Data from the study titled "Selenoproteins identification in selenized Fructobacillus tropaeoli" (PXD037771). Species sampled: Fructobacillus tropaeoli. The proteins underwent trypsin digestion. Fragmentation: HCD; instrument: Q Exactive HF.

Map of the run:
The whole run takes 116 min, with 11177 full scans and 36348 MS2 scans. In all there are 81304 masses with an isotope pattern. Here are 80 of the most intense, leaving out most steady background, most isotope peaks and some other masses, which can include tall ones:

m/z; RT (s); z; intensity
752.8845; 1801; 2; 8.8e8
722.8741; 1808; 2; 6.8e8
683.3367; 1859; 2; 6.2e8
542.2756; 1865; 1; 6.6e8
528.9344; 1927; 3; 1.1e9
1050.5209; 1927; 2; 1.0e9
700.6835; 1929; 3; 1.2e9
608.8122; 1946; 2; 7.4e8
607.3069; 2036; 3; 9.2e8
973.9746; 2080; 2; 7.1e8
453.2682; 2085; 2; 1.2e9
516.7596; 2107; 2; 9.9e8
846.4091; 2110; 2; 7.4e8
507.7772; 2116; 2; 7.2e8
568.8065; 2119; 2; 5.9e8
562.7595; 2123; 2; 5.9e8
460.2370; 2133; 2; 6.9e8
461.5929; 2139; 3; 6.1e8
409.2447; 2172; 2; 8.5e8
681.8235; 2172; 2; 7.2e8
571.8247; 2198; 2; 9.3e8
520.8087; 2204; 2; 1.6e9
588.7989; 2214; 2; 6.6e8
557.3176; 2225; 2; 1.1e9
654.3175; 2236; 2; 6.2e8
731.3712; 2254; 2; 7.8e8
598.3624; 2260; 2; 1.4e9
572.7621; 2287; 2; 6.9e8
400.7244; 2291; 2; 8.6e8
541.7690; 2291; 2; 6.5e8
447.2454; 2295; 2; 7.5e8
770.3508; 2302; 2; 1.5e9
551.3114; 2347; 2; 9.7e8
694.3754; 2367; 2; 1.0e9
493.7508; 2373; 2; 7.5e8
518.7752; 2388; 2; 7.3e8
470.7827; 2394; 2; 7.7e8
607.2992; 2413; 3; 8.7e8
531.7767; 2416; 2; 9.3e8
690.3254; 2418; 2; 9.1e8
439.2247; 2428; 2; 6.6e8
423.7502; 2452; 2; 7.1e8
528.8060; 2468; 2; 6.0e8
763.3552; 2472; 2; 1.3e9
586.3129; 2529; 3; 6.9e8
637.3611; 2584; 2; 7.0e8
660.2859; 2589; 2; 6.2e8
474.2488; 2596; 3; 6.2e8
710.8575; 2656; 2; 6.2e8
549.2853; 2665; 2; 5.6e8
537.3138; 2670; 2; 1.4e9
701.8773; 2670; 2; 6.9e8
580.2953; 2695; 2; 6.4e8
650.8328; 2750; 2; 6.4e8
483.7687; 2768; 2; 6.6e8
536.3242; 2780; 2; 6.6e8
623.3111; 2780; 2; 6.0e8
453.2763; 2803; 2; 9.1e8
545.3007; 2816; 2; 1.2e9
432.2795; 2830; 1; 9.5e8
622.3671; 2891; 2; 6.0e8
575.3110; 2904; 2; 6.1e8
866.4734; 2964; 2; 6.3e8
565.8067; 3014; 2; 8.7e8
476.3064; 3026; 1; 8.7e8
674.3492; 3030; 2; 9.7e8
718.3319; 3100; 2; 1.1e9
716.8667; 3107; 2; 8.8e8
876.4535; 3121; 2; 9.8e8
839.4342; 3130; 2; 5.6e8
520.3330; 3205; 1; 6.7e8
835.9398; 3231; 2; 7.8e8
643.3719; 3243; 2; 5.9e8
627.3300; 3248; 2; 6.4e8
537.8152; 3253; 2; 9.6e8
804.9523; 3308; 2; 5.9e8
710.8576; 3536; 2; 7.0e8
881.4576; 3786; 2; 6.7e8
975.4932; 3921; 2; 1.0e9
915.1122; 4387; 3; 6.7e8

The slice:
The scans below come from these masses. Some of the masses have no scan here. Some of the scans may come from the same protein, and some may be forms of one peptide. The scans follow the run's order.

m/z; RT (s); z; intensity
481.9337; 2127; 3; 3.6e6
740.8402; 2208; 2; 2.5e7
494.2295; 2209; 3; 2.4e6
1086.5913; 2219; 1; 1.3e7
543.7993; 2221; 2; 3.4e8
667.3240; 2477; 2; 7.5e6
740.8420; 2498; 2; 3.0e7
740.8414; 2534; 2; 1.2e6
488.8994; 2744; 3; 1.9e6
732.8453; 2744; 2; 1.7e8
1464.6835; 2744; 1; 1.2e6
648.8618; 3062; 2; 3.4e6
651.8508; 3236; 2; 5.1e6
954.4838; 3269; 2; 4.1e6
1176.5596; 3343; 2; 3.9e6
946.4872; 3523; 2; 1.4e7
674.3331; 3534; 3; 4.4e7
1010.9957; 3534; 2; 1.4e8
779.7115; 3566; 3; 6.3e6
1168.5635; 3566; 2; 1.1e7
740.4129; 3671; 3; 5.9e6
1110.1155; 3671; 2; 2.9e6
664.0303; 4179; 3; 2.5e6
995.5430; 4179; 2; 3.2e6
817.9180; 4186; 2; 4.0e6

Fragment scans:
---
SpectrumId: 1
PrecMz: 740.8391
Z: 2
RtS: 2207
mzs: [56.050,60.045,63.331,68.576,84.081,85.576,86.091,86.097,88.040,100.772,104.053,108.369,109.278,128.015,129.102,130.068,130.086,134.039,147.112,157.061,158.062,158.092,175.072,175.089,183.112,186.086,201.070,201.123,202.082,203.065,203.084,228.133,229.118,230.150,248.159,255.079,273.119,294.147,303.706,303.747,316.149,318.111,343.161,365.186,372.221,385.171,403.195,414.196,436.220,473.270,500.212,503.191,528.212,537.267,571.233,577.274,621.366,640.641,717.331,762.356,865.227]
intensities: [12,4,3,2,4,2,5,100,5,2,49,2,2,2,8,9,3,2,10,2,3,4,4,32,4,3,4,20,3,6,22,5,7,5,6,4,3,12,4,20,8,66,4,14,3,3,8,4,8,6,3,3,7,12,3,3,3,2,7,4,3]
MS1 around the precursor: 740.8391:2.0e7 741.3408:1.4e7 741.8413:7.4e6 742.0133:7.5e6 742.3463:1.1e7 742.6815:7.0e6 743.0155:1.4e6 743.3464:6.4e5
First choice: MADLNANDVTAAM[Oxidation]K
Confidence: 99%
Explained peaks: 84.08 [immonium K-NH3], 86.10 [immonium L/I], 88.04 [immonium D], 104.05 [immonium M], 129.10 [y1-H2O], 130.09 [y1-NH3], 147.11 [y1], 158.09 [int NA-CO], 175.09 [a2], 183.11 [int VT-H2O], 186.09 [int NA], 201.12 [int VT], 203.08 [b2], 228.13 [int LN], 229.12 [int DL], 230.15 [y2-CH4SO], 294.15 [y2], 316.15 [int DVT], 318.11 [b3], 343.16 [int DLN], 365.19 [y3], 372.22 [y4-CH4SO], 414.20 [int ADLN], 436.22 [y4], 473.27 [y5-CH4SO], 528.21 [b5-NH3], 537.27 [y5]

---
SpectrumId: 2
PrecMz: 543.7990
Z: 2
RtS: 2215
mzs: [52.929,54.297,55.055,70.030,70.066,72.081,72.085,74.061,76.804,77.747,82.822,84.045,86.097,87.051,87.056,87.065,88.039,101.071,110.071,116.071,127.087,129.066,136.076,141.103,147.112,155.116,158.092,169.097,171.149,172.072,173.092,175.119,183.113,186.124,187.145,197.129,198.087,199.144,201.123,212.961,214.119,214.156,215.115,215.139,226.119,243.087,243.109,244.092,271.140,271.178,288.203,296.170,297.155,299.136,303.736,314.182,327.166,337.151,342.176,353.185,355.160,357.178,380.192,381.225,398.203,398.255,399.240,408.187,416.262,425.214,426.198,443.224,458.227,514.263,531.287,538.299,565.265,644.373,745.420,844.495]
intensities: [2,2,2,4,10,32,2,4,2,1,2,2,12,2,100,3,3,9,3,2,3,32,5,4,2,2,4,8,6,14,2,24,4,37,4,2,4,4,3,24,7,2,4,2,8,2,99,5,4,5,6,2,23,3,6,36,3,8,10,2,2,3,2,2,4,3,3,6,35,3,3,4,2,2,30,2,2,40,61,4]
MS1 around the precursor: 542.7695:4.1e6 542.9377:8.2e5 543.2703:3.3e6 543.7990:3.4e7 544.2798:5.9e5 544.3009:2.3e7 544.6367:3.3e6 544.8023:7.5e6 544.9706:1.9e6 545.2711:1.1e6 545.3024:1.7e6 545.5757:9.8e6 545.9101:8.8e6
First choice: AGNVTLDQIR
Confidence: 99%
Explained peaks: 72.08 [immonium V], 74.06 [immonium T], 84.05 [immonium Q-NH3], 86.10 [immonium L/I], 87.06 [immonium N], 88.04 [immonium D], 101.07 [a2], 129.07 [b2], 158.09 [y1-NH3], 172.07 [int GN], 175.12 [y1], 183.11 [int VT-H2O], 186.12 [int NV-CO], 187.15 [int TL-CO], 197.13 [int TL-H2O], 201.12 [int VT], 214.12 [int NV], 215.12 [a3], 215.14 [int TL], 243.11 [b3], 244.09 [int DQ], 271.14 [int GNV], 271.18 [y2-NH3], 288.20 [y2], 314.18 [a4], 342.18 [b4], 357.18 [int LDQ], 416.26 [y3], 425.21 [b5-H2O], 426.20 [b5-NH3], 443.22 [b5], 458.23 [int TLDQ], 514.26 [y4-NH3], 531.29 [y4], 538.30 [b6-H2O], 644.37 [y5], 745.42 [y6], 844.50 [y7]

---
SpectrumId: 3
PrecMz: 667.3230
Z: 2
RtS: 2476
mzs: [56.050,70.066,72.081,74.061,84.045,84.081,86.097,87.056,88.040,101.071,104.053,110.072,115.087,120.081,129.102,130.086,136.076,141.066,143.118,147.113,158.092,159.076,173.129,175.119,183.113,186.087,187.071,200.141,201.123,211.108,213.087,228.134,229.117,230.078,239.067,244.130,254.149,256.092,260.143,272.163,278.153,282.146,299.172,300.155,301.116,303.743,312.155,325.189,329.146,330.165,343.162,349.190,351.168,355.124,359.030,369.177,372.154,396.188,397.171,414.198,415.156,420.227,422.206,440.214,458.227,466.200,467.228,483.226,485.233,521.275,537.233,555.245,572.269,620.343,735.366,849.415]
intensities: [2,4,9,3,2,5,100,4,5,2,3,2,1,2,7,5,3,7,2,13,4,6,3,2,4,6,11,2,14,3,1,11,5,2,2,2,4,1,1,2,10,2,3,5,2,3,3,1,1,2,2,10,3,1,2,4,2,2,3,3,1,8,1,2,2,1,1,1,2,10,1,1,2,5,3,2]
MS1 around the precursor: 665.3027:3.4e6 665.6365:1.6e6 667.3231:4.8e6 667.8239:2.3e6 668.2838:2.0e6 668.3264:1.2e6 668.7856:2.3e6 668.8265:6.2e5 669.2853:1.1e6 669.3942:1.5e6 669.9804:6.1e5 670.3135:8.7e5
First choice: ADLNANDVTAAMK
Confidence: 99%
Explained peaks: 72.08 [immonium V], 74.06 [immonium T], 84.08 [immonium K-NH3], 86.10 [immonium L/I], 87.06 [immonium N], 88.04 [immonium D], 104.05 [immonium M], 129.10 [y1-H2O], 130.09 [y1-NH3], 147.11 [y1], 158.09 [int NA-CO], 159.08 [a2], 173.13 [int VT-CO], 183.11 [int VT-H2O], 186.09 [int NA], 187.07 [b2], 200.14 [int LN-CO], 201.12 [int VT], 228.13 [int LN], 229.12 [int DL], 230.08 [int ND], 244.13 [int TAA], 260.14 [y2-H2O], 272.16 [a3], 278.15 [y2], 282.15 [b3-H2O], 299.17 [int LNA], 300.16 [b3], 301.12 [int AND], 329.15 [int NDV], 343.16 [int DLN], 349.19 [y3], 396.19 [b4-H2O], 397.17 [b4-NH3], 414.20 [b4], 415.16 [int NAND], 420.23 [y4], 467.23 [b5-H2O], 485.23 [b5], 521.28 [y5], 620.34 [y6], 735.37 [y7], 849.42 [y8]

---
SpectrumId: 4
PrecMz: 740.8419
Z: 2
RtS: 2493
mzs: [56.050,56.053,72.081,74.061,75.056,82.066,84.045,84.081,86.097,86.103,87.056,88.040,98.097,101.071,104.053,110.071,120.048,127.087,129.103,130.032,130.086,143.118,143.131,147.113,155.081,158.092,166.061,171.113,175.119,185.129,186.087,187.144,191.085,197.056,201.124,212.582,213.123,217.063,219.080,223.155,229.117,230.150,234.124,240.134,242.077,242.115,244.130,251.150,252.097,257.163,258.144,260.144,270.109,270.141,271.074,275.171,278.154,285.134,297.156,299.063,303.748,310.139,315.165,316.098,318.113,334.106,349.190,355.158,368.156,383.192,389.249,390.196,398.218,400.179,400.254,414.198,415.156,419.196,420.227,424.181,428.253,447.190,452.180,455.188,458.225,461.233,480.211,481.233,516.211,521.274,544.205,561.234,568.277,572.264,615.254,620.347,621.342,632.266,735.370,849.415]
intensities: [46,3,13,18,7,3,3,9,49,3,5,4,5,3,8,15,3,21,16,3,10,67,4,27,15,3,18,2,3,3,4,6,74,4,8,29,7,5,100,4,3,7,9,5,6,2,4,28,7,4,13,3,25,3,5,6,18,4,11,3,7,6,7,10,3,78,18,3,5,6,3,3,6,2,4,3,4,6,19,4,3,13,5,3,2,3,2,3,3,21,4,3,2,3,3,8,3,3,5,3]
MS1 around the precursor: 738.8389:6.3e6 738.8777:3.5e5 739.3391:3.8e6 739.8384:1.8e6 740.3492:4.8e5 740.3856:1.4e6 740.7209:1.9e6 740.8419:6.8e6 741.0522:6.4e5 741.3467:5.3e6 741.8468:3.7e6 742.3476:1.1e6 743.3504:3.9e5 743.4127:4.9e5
Against scan 3, the neutral mass is about 147.04 Da heavier. Shared peaks include that scan's y1, y2, y3, y4, y5, y6, y7 and y8. Shifted by that mass: scan 3's b2 to 334.11 (b3 here), b3 to 447.19 (b4 here), b4 to 561.23 (b5 here), b5 to 632.27 (b6 here).
First choice: M[Oxidation]ADLNANDVTAAMK
Confidence: 99%
Explained peaks: 72.08 [immonium V], 74.06 [immonium T], 84.08 [immonium K-NH3], 86.10 [immonium L/I], 87.06 [immonium N], 88.04 [immonium D], 104.05 [immonium M], 120.05 [a1], 129.10 [y1-H2O], 130.09 [y1-NH3], 147.11 [y1], 155.08 [b2-CH4SO], 158.09 [int NA-CO], 186.09 [int NA], 191.09 [a2], 201.12 [int VT], 219.08 [b2], 229.12 [int DL], 244.13 [int TAA], 260.14 [y2-H2O], 270.11 [b3-CH4SO], 278.15 [y2], 316.10 [b3-H2O], 334.11 [b3], 349.19 [y3], 383.19 [b4-CH4SO], 414.20 [int ADLN], 415.16 [int NAND], 419.20 [a4], 420.23 [y4], 447.19 [b4], 521.27 [y5], 544.21 [b5-NH3], 561.23 [b5], 620.35 [y6], 632.27 [b6], 735.37 [y7], 849.42 [y8]

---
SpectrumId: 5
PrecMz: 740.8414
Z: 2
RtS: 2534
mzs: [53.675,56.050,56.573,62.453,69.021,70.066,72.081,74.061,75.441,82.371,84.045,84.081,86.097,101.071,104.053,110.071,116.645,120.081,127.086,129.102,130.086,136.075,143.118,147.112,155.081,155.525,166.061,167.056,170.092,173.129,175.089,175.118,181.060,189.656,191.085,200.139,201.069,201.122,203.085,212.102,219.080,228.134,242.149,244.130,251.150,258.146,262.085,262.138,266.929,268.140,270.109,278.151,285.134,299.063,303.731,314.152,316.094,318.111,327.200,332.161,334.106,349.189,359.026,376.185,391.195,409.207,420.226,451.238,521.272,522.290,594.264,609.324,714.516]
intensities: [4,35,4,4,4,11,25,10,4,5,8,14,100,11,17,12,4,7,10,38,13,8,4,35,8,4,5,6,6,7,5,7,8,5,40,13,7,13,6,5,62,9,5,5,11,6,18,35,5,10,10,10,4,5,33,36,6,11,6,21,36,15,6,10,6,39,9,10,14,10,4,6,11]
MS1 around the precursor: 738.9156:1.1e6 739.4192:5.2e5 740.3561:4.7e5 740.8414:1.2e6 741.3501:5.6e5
Same precursor as scan 4. Recurring here: scan 4's b2, b3, y1, y2, y3, y4 and y5.
First choice: M[Oxidation]ADLNANDVTAAMK
Confidence: 99%
Explained peaks: 72.08 [immonium V], 74.06 [immonium T], 84.08 [immonium K-NH3], 86.10 [immonium L/I], 104.05 [immonium M], 129.10 [y1-H2O], 130.09 [y1-NH3], 147.11 [y1], 155.08 [b2-CH4SO], 173.13 [int VT-CO], 175.09 [int AM-CO], 191.09 [a2], 200.14 [int LN-CO], 201.07 [b2-H2O], 201.12 [int VT], 203.09 [int AM], 219.08 [b2], 228.13 [int LN], 244.13 [int TAA], 270.11 [b3-CH4SO], 278.15 [y2], 316.09 [b3-H2O], 332.16 [y3-NH3], 334.11 [b3], 349.19 [y3], 420.23 [y4], 521.27 [y5]

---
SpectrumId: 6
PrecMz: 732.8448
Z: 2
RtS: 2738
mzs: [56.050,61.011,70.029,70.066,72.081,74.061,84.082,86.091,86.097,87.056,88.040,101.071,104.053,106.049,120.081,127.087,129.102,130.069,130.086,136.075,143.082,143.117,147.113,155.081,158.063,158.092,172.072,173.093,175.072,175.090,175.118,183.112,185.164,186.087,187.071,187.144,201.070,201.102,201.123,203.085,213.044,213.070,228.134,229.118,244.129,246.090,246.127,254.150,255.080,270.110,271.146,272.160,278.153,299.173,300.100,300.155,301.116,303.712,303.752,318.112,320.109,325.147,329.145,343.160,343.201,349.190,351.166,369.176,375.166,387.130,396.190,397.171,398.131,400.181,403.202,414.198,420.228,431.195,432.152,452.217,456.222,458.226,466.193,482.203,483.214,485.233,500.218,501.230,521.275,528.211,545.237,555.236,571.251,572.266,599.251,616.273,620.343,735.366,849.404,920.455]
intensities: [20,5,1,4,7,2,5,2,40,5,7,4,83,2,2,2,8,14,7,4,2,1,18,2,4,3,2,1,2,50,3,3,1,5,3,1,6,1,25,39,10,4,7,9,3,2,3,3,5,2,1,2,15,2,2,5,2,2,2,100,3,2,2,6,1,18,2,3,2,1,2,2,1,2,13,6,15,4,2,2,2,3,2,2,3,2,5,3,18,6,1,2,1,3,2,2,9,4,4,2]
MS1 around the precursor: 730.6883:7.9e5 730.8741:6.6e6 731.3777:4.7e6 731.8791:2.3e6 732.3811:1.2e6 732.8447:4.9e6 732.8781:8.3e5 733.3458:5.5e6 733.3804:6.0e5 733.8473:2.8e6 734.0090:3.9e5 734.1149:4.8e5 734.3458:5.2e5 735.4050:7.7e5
Relative to scan 1, this peptide measures about 15.99 Da lighter. Recurring here: scan 1's b2, b3 and y1. Shifted by that mass: scan 1's y2 to 278.15, y3 to 349.19, y4 to 420.23, y5 to 521.28.
First choice: MADLNANDVTAAMK
Confidence: 99%
Explained peaks: 72.08 [immonium V], 74.06 [immonium T], 84.08 [immonium K-NH3], 86.10 [immonium L/I], 87.06 [immonium N], 88.04 [immonium D], 104.05 [immonium M], 129.10 [y1-H2O], 130.09 [y1-NH3], 143.08 [int AA], 147.11 [y1], 155.08 [int TA-H2O], 158.09 [int NA-CO], 173.09 [int TA], 175.09 [a2], 183.11 [int VT-H2O], 186.09 [int NA], 187.07 [int AD], 201.12 [int VT], 203.09 [b2], 228.13 [int LN], 229.12 [int DL], 244.13 [int TAA], 254.15 [int VTA-H2O], 272.16 [int VTA], 278.15 [y2], 299.17 [int LNA], 300.10 [b3-H2O], 300.16 [int ADL], 301.12 [int AND], 318.11 [b3], 329.15 [int NDV], 343.16 [int DLN], 349.19 [y3], 375.17 [int TAAM], 400.18 [int ANDV], 403.20 [y4-NH3], 414.20 [int ADLN], 420.23 [y4], 431.20 [b4], 452.22 [y9-NH3^2+], 521.28 [y5], 528.21 [b5-NH3], 545.24 [b5], 599.25 [b6-NH3], 616.27 [b6], 620.34 [y6], 735.37 [y7], 920.46 [y9]

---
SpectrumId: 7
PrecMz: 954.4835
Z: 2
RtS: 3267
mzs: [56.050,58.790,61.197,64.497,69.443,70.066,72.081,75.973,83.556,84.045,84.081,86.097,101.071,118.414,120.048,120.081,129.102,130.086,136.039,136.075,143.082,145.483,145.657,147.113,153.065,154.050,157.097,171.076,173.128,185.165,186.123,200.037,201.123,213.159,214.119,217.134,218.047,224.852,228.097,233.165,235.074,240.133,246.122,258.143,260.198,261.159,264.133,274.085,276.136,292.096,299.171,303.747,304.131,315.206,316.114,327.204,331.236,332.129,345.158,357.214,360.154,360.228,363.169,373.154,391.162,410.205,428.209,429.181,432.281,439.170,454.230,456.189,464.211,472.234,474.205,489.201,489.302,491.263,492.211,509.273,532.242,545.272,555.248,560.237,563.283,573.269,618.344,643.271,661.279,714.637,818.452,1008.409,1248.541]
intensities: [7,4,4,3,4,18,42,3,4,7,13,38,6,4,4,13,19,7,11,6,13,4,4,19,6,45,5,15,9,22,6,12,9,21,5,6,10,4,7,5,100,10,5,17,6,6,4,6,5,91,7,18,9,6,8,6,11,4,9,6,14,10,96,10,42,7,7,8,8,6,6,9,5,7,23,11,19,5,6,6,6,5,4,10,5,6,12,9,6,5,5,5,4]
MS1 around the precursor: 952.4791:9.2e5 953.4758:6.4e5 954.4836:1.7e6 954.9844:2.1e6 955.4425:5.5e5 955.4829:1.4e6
First choice: SM[Oxidation]GVTVDGVDLTVEGTAIK
Confidence: 99%
Explained peaks: 72.08 [immonium V], 84.05 [immonium E-H2O], 84.08 [immonium K-NH3], 86.10 [immonium L/I], 129.10 [y1-H2O], 130.09 [y1-NH3], 147.11 [y1], 171.08 [b2-CH4SO], 228.10 [b3-CH4SO], 235.07 [b2], 240.13 [int GVT-H2O], 258.14 [int GVT], 260.20 [y2], 274.09 [b3-H2O], 292.10 [b3], 304.13 [int M[Oxidation]GV], 331.24 [y3], 357.21 [int GVTV], 363.17 [a4], 373.15 [b4-H2O], 391.16 [b4], 432.28 [y4], 474.21 [b5-H2O], 489.30 [y5], 492.21 [b5], 573.27 [b6-H2O], 618.34 [y6]

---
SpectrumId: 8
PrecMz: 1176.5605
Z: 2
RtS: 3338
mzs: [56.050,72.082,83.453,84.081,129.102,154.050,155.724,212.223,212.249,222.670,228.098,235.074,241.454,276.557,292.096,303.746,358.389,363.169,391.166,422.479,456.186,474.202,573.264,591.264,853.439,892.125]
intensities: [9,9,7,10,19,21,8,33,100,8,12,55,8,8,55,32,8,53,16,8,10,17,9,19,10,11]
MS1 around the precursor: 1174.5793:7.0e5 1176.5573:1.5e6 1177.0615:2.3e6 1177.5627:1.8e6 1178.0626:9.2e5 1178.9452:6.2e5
Compared with scan 7, the neutral mass is about 444.15 Da heavier. The peaks in common include that scan's b2, b3 and b4. Moved by the same mass: that scan's y1 to 591.26 (y5 here).
First choice: SM[Oxidation]GVTVDGVDLTVEGTAIKEDAE
Confidence: 60%
Could also be: none of these - 40%
Explained peaks: 72.08 [immonium V], 84.08 [immonium K-NH3], 228.10 [b3-CH4SO], 235.07 [b2], 292.10 [b3], 363.17 [a4], 391.17 [b4], 474.20 [b5-H2O], 573.26 [b6-H2O], 591.26 [y5]

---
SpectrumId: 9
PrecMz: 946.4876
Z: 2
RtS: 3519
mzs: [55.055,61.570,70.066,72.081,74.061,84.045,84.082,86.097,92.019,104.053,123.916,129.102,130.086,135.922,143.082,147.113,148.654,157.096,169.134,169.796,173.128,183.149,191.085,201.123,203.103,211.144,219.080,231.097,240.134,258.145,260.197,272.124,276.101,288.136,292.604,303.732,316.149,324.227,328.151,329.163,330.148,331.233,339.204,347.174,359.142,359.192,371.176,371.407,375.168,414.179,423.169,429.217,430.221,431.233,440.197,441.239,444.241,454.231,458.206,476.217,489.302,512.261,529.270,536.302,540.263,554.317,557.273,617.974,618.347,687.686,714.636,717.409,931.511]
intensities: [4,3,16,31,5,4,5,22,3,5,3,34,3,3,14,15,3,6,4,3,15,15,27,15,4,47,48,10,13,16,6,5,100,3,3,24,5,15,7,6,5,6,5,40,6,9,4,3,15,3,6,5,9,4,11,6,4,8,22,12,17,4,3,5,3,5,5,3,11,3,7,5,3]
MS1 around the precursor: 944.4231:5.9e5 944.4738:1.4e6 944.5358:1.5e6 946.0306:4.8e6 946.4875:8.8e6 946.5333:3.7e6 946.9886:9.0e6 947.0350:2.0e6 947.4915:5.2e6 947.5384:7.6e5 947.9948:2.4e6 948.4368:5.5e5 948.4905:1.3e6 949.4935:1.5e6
Compared with scan 7, the neutral mass is about 15.99 Da lighter. The peaks in common include that scan's y1, y2, y3, y5 and y6. Shifted by that mass: scan 7's b2 to 219.08, b3 to 276.10, b4 to 375.17, b5 to 476.22.
First choice: SMGVTVDGVDLTVEGTAIK
Confidence: 99%
Explained peaks: 72.08 [immonium V], 74.06 [immonium T], 84.05 [immonium E-H2O], 84.08 [immonium K-NH3], 86.10 [immonium L/I], 104.05 [immonium M], 129.10 [y1-H2O], 130.09 [y1-NH3], 147.11 [y1], 157.10 [int GV], 173.13 [int VT-CO], 191.09 [a2], 201.12 [int VT], 219.08 [b2], 240.13 [int GVT-H2O], 258.15 [int GVT], 260.20 [y2], 272.12 [int VDG], 276.10 [b3], 288.14 [int MGV], 316.15 [int TVD], 331.23 [y3], 347.17 [a4], 375.17 [b4], 458.21 [b5-H2O], 476.22 [b5], 489.30 [y5], 557.27 [b6-H2O], 618.35 [y6], 717.41 [y7]

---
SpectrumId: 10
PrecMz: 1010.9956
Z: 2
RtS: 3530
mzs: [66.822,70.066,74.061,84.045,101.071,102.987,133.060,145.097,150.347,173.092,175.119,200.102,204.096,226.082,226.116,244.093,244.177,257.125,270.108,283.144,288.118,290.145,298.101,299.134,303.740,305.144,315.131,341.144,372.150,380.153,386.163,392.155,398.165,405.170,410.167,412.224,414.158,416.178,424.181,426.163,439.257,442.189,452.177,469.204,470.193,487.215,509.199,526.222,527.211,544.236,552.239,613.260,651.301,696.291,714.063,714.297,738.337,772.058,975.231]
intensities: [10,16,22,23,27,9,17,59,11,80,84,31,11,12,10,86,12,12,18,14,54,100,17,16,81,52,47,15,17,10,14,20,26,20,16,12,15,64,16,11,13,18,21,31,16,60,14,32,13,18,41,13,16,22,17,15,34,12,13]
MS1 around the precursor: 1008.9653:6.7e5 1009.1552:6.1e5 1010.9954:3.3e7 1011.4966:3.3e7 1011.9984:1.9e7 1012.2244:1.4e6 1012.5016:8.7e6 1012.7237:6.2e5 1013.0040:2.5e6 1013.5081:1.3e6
First choice: TADQAGSTIPVEISVFDDR
Confidence: 99%
Explained peaks: 70.07 [immonium P], 74.06 [a1], 84.05 [immonium E-H2O], 101.07 [immonium Q], 145.10 [a2], 173.09 [b2], 175.12 [y1], 200.10 [int QA], 244.09 [int DQ], 257.13 [int QAG], 270.11 [b3-H2O], 288.12 [b3], 290.15 [y2], 315.13 [int ADQ], 372.15 [int DQAG], 386.16 [int ADQA], 398.17 [b4-H2O], 405.17 [y3], 416.18 [b4], 439.26 [int IPVE], 469.20 [b5-H2O], 470.19 [b5-NH3], 487.22 [b5], 526.22 [b6-H2O], 527.21 [b6-NH3], 544.24 [b6], 552.24 [y4], 613.26 [b7-H2O], 651.30 [y5], 714.30 [b8-H2O], 738.34 [y6]

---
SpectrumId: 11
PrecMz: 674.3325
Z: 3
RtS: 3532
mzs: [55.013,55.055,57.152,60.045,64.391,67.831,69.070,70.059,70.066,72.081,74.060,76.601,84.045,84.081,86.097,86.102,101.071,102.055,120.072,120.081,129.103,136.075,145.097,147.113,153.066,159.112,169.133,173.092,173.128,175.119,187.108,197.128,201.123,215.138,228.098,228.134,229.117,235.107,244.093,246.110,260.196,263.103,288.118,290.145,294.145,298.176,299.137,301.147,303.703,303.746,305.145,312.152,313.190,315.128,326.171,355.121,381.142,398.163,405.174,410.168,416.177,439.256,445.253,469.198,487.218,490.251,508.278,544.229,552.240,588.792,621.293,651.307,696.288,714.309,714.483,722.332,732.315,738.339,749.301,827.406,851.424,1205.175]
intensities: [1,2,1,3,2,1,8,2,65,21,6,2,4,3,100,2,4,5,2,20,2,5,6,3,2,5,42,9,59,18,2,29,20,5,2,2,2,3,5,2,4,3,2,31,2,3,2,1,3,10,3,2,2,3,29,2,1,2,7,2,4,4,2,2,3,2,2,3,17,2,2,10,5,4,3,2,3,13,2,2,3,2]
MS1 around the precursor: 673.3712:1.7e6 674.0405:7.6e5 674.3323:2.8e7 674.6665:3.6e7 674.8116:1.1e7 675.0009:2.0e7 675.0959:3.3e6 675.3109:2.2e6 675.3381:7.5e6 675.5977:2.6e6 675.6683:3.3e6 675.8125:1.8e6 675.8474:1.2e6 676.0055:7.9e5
The same neutral mass as scan 10, at another charge and at about the same time. Recurring here: that scan's b5, b6, y1, y2, y3, y4, y5 and y6.
First choice: TADQAGSTIPVEISVFDDR
Confidence: 99%
Explained peaks: 60.05 [immonium S], 70.07 [immonium P], 72.08 [immonium V], 74.06 [a1], 84.05 [immonium E-H2O], 86.10 [immonium L/I], 101.07 [immonium Q], 102.06 [immonium E], 120.08 [immonium F], 145.10 [a2], 159.11 [int SV-CO], 169.13 [int PV-CO], 173.09 [b2], 173.13 [int IS-CO], 175.12 [y1], 187.11 [int SV], 197.13 [int PV], 201.12 [int IS], 215.14 [int TI], 228.10 [int GST-H2O], 229.12 [int VE], 235.11 [int FD-CO], 244.09 [int DQ], 246.11 [int GST], 263.10 [int FD], 288.12 [b3], 290.15 [y2], 315.13 [int ADQ], 326.17 [int PVE], 398.16 [b4-H2O], 405.17 [y3], 416.18 [b4], 439.26 [int IPVE], 469.20 [b5-H2O], 487.22 [b5], 544.23 [b6], 552.24 [y4], 588.79 [y10^2+], 651.31 [y5], 714.31 [b8-H2O], 732.32 [b8], 738.34 [y6], 851.42 [y7]

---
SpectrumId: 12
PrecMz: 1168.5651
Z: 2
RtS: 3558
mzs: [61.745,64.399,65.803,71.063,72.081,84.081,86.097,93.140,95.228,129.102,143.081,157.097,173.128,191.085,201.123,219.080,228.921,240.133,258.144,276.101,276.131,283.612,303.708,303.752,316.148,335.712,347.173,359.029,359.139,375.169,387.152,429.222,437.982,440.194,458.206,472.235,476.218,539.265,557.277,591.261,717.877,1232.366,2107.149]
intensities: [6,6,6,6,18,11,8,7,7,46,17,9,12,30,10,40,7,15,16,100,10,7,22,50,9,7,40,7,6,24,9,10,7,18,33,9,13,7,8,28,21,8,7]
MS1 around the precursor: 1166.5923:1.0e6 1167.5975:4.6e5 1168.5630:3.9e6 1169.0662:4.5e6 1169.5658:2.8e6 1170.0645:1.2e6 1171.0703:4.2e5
Relative to scan 9, this peptide measures about 444.15 Da heavier. Shared peaks include scan 9's b2, b3, b4 and b5. Moved by the same mass: scan 9's y1 to 591.26 (y5 here).
First choice: SMGVTVDGVDLTVEGTAIKEDAE
Confidence: 60%
Could also be: none of these - 40%
Explained peaks: 72.08 [immonium V], 84.08 [immonium K-NH3], 86.10 [immonium L/I], 129.10 [int GV-CO], 157.10 [int GV], 173.13 [int VT-CO], 191.09 [a2], 201.12 [int VT], 219.08 [b2], 240.13 [int KE-H2O], 258.14 [int KE], 276.10 [b3], 316.15 [int TVD], 347.17 [a4], 375.17 [b4], 387.15 [int DGVD], 458.21 [b5-H2O], 476.22 [b5], 557.28 [b6-H2O], 591.26 [y5]

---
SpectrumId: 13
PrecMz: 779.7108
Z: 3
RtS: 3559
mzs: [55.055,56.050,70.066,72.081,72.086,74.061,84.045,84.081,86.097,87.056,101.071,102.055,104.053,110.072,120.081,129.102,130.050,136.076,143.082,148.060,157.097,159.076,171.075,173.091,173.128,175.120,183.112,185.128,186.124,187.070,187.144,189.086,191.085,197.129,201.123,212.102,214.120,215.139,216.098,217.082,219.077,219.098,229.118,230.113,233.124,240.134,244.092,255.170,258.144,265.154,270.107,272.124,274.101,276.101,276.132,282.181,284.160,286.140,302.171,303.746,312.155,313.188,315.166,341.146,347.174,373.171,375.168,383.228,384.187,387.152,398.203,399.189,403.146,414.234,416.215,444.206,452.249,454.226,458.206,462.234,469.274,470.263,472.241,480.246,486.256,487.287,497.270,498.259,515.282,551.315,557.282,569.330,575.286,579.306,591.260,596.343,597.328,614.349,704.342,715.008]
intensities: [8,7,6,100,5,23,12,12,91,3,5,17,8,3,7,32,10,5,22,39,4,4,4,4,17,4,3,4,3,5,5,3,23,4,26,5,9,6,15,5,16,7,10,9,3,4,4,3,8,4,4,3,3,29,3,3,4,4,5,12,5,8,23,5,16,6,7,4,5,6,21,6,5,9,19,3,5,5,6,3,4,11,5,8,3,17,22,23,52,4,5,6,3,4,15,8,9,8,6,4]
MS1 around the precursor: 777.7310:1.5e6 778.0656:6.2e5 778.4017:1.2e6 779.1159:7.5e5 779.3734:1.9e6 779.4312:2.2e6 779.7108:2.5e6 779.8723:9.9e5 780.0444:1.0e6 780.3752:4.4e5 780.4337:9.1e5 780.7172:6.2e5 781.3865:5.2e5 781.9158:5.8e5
First choice: SMGVTVDGVDLTVEGTAIKEDAE picked at isotope +1
Confidence: 70%
Could also be: none of these - 30%
Explained peaks: 72.08 [immonium V], 74.06 [immonium T], 84.05 [immonium E-H2O], 84.08 [immonium K-NH3], 86.10 [immonium L/I], 102.06 [immonium E], 104.05 [immonium M], 130.05 [y1-H2O], 148.06 [y1], 191.09 [a2], 212.10 [int GTA-H2O], 219.08 [b2], 219.10 [y2], 230.11 [int GTA], 240.13 [int GVT-H2O], 258.14 [int GVT], 272.12 [int VDG], 276.10 [b3], 286.14 [int VEG], 347.17 [a4], 373.17 [int KED], 375.17 [b4], 387.15 [int DGVD], 444.21 [int KEDA], 458.21 [b5-H2O], 486.26 [int IKED], 557.28 [b6-H2O], 575.29 [b6], 591.26 [y5], 704.34 [y6]

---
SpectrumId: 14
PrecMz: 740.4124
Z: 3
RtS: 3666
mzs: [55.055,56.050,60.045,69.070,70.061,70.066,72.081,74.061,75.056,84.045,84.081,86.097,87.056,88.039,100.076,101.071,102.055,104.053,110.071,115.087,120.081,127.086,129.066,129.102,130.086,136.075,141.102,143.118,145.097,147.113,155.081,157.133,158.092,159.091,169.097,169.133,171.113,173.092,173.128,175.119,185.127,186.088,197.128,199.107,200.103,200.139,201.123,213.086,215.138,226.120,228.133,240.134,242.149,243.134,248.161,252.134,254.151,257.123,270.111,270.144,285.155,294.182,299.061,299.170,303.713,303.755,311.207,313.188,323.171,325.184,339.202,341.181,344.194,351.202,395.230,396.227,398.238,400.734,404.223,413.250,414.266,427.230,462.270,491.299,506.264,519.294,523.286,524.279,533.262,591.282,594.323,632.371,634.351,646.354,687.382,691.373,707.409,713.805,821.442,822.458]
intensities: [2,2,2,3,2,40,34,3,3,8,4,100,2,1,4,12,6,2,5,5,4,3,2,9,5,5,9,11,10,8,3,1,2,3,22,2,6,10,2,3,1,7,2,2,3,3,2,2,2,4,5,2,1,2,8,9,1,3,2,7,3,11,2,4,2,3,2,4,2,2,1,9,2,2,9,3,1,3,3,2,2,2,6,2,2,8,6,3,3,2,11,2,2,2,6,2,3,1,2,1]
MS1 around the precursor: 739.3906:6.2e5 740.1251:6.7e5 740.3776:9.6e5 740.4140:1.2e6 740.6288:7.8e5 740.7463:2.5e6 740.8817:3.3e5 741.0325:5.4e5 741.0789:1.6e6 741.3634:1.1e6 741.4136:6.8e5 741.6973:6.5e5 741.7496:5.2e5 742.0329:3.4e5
First choice: ATPAPPVGPALGQAGINIAQFTK
Confidence: 99%
Explained peaks: 70.07 [immonium P], 72.08 [immonium V], 74.06 [y1^2+], 84.05 [immonium Q-NH3], 84.08 [immonium K-NH3], 86.10 [immonium L/I], 87.06 [immonium N], 101.07 [immonium Q], 120.08 [immonium F], 129.07 [int AG], 129.10 [y1-H2O], 130.09 [y1-NH3], 141.10 [int PA-CO], 143.12 [int LG-CO], 145.10 [a2], 147.11 [y1], 155.08 [b2-H2O], 157.13 [int AL-CO], 158.09 [int GQ-CO], 169.10 [int PA], 169.13 [int PV-CO], 171.11 [int LG], 173.09 [b2], 185.13 [int AL], 186.09 [int GQ], 197.13 [int PV], 199.11 [int TP], 200.10 [int QA], 200.14 [int IN-CO], 226.12 [int GPA], 228.13 [int IN], 242.15 [a3], 248.16 [y2], 252.13 [b3-H2O], 254.15 [int PVG], 257.12 [int GQA], 270.14 [b3], 285.16 [int GIN], 294.18 [int PPV], 299.17 [int LGQ], 313.19 [a4], 323.17 [b4-H2O], 325.18 [int VGPA], 339.20 [int GPAL], 341.18 [b4], 351.20 [int PPVG], 395.23 [y3], 398.24 [int GINI], 427.23 [int NIAQ], 462.27 [int PAPPV], 506.26 [y4-NH3], 519.29 [int PAPPVG], 523.29 [y4], 594.32 [y5], 634.35 [b7], 691.37 [b8], 707.41 [y6], 821.44 [y7]

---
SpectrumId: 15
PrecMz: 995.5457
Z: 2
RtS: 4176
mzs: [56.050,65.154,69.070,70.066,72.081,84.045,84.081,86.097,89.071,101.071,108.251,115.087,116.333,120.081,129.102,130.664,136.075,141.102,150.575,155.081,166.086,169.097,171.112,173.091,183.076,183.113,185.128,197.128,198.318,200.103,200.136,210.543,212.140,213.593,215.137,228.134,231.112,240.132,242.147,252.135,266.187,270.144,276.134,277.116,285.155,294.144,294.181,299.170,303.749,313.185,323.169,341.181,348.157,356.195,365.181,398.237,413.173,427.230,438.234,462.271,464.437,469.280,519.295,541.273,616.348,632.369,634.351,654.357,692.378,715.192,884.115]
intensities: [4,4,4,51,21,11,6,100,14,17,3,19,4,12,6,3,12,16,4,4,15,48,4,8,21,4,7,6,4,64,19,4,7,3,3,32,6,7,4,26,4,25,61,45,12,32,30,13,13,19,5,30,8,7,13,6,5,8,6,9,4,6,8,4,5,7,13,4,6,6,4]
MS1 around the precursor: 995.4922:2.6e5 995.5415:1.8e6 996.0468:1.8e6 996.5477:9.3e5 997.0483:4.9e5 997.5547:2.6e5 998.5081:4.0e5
Relative to scan 14, the neutral mass is about 229.14 Da lighter. The peaks in common include scan 14's b2, b3, b4 and b7. Shifted by that mass: that scan's y3 to 166.09 (y1 here), y4 to 294.14 (y2 here), y5 to 365.18 (y3 here).
First choice: ATPAPPVGPALGQAGINIAQF
Confidence: 90%
Explained peaks: 70.07 [immonium P], 72.08 [immonium V], 84.05 [immonium Q-NH3], 86.10 [immonium L/I], 101.07 [immonium Q], 120.08 [immonium F], 141.10 [int PA-CO], 155.08 [b2-H2O], 166.09 [y1], 169.10 [int PA], 171.11 [int LG], 173.09 [b2], 185.13 [int AL], 197.13 [int PV], 200.10 [int QA], 228.13 [int IN], 242.15 [a3], 252.14 [b3-H2O], 270.14 [b3], 276.13 [y2-H2O], 277.12 [y2-NH3], 285.16 [int GIN], 294.14 [y2], 294.18 [int PPV], 299.17 [int LGQ], 313.19 [a4], 323.17 [b4-H2O], 341.18 [b4], 348.16 [y3-NH3], 365.18 [y3], 398.24 [int GINI], 427.23 [int NIAQ], 438.23 [b5], 462.27 [int PAPPV], 519.30 [int PAPPVG], 616.35 [b7-H2O], 634.35 [b7]

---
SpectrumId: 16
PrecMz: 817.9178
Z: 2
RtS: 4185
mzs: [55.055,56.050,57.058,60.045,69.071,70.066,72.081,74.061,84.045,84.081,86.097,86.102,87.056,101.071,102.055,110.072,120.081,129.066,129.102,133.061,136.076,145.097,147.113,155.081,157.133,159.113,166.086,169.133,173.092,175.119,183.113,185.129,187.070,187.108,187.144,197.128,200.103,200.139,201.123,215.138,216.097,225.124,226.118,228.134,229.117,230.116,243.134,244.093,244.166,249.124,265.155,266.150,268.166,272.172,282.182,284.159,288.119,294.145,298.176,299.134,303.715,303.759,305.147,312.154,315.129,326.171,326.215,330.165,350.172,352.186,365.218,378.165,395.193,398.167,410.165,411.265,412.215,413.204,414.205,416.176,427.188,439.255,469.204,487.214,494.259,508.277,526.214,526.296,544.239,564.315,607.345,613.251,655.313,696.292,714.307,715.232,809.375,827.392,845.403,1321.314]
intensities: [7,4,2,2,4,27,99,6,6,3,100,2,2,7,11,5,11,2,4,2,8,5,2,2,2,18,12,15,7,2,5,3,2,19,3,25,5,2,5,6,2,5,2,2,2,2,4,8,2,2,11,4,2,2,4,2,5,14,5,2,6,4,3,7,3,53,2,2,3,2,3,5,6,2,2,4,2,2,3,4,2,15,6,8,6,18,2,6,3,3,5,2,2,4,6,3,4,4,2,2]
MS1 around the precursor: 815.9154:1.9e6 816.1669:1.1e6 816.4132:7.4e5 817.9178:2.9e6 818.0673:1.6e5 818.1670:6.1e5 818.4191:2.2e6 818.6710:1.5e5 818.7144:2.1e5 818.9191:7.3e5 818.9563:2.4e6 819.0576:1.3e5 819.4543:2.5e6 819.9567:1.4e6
Compared with scan 11, this peptide measures about 386.15 Da lighter. Shared peaks include that scan's b2, b3, b4, b5 and b6. Shifted by that mass: that scan's y4 to 166.09 (y1 here), y5 to 265.16 (y2 here), y6 to 352.19 (y3 here).
First choice: TADQAGSTIPVEISVF
Confidence: 95%
Explained peaks: 60.05 [immonium S], 70.07 [immonium P], 72.08 [immonium V], 74.06 [a1], 84.05 [immonium E-H2O], 86.10 [immonium L/I], 101.07 [immonium Q], 102.06 [immonium E], 120.08 [immonium F], 129.07 [int AG], 145.10 [a2], 155.08 [b2-H2O], 159.11 [int SV-CO], 166.09 [y1], 169.13 [int PV-CO], 173.09 [b2], 183.11 [int IS-H2O], 187.07 [int AD], 187.11 [int SV], 187.14 [int TI-CO], 197.13 [int PV], 200.10 [int QA], 201.12 [int IS], 215.14 [int TI], 216.10 [int AGS], 225.12 [int EI-H2O], 229.12 [int VE], 243.13 [int EI], 244.09 [int DQ], 265.16 [y2], 288.12 [b3], 312.15 [int EIS-H2O], 315.13 [int ADQ], 326.17 [int PVE], 330.17 [int EIS], 352.19 [y3], 398.17 [b4-H2O], 416.18 [b4], 439.26 [int IPVE], 469.20 [b5-H2O], 487.21 [b5], 544.24 [b6], 714.31 [b8-H2O], 827.39 [b9-H2O], 845.40 [b9]

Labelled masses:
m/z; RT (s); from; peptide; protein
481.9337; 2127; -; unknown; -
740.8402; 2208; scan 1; MADLNANDVTAAM[Oxidation]K; rplK
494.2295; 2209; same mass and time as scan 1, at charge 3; MADLNANDVTAAM[Oxidation]K; rplK
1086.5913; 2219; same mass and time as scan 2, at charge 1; AGNVTLDQIR; rplK
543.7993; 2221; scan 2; AGNVTLDQIR; rplK
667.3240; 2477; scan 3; ADLNANDVTAAMK; rplK
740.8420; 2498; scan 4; M[Oxidation]ADLNANDVTAAMK; rplK
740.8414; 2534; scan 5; M[Oxidation]ADLNANDVTAAMK; rplK
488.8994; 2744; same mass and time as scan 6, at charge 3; MADLNANDVTAAMK; rplK
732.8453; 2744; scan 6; MADLNANDVTAAMK; rplK
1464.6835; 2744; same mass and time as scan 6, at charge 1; MADLNANDVTAAMK; rplK
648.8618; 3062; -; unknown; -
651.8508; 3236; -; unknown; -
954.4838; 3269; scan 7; SM[Oxidation]GVTVDGVDLTVEGTAIK; rplK
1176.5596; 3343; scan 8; SM[Oxidation]GVTVDGVDLTVEGTAIKEDAE (uncertain); rplK, if the peptide is right
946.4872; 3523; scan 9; SMGVTVDGVDLTVEGTAIK; rplK
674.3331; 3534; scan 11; TADQAGSTIPVEISVFDDR; rplK
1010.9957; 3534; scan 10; TADQAGSTIPVEISVFDDR; rplK
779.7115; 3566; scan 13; SMGVTVDGVDLTVEGTAIKEDAE picked at isotope +1 (uncertain); rplK, if the peptide is right
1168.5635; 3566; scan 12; SMGVTVDGVDLTVEGTAIKEDAE (uncertain); rplK, if the peptide is right
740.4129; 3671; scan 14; ATPAPPVGPALGQAGINIAQFTK; rplK
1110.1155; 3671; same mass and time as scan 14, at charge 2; ATPAPPVGPALGQAGINIAQFTK; rplK
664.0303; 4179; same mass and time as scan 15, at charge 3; ATPAPPVGPALGQAGINIAQF; rplK
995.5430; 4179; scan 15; ATPAPPVGPALGQAGINIAQF; rplK
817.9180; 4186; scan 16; TADQAGSTIPVEISVF; rplK

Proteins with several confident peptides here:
- Scans 1, 2, 3, 4, 5, 6, 7, 9, 10, 11, 14, 15 and 16: 8 peptides of Large ribosomal subunit protein uL11 (rplK, A0A3F3H0T5). These scans cover residues 18-40, 46-64, 95-104, 111-124 and 132-150 of its 154 residues. Scans 8, 12 and 13 may belong here too.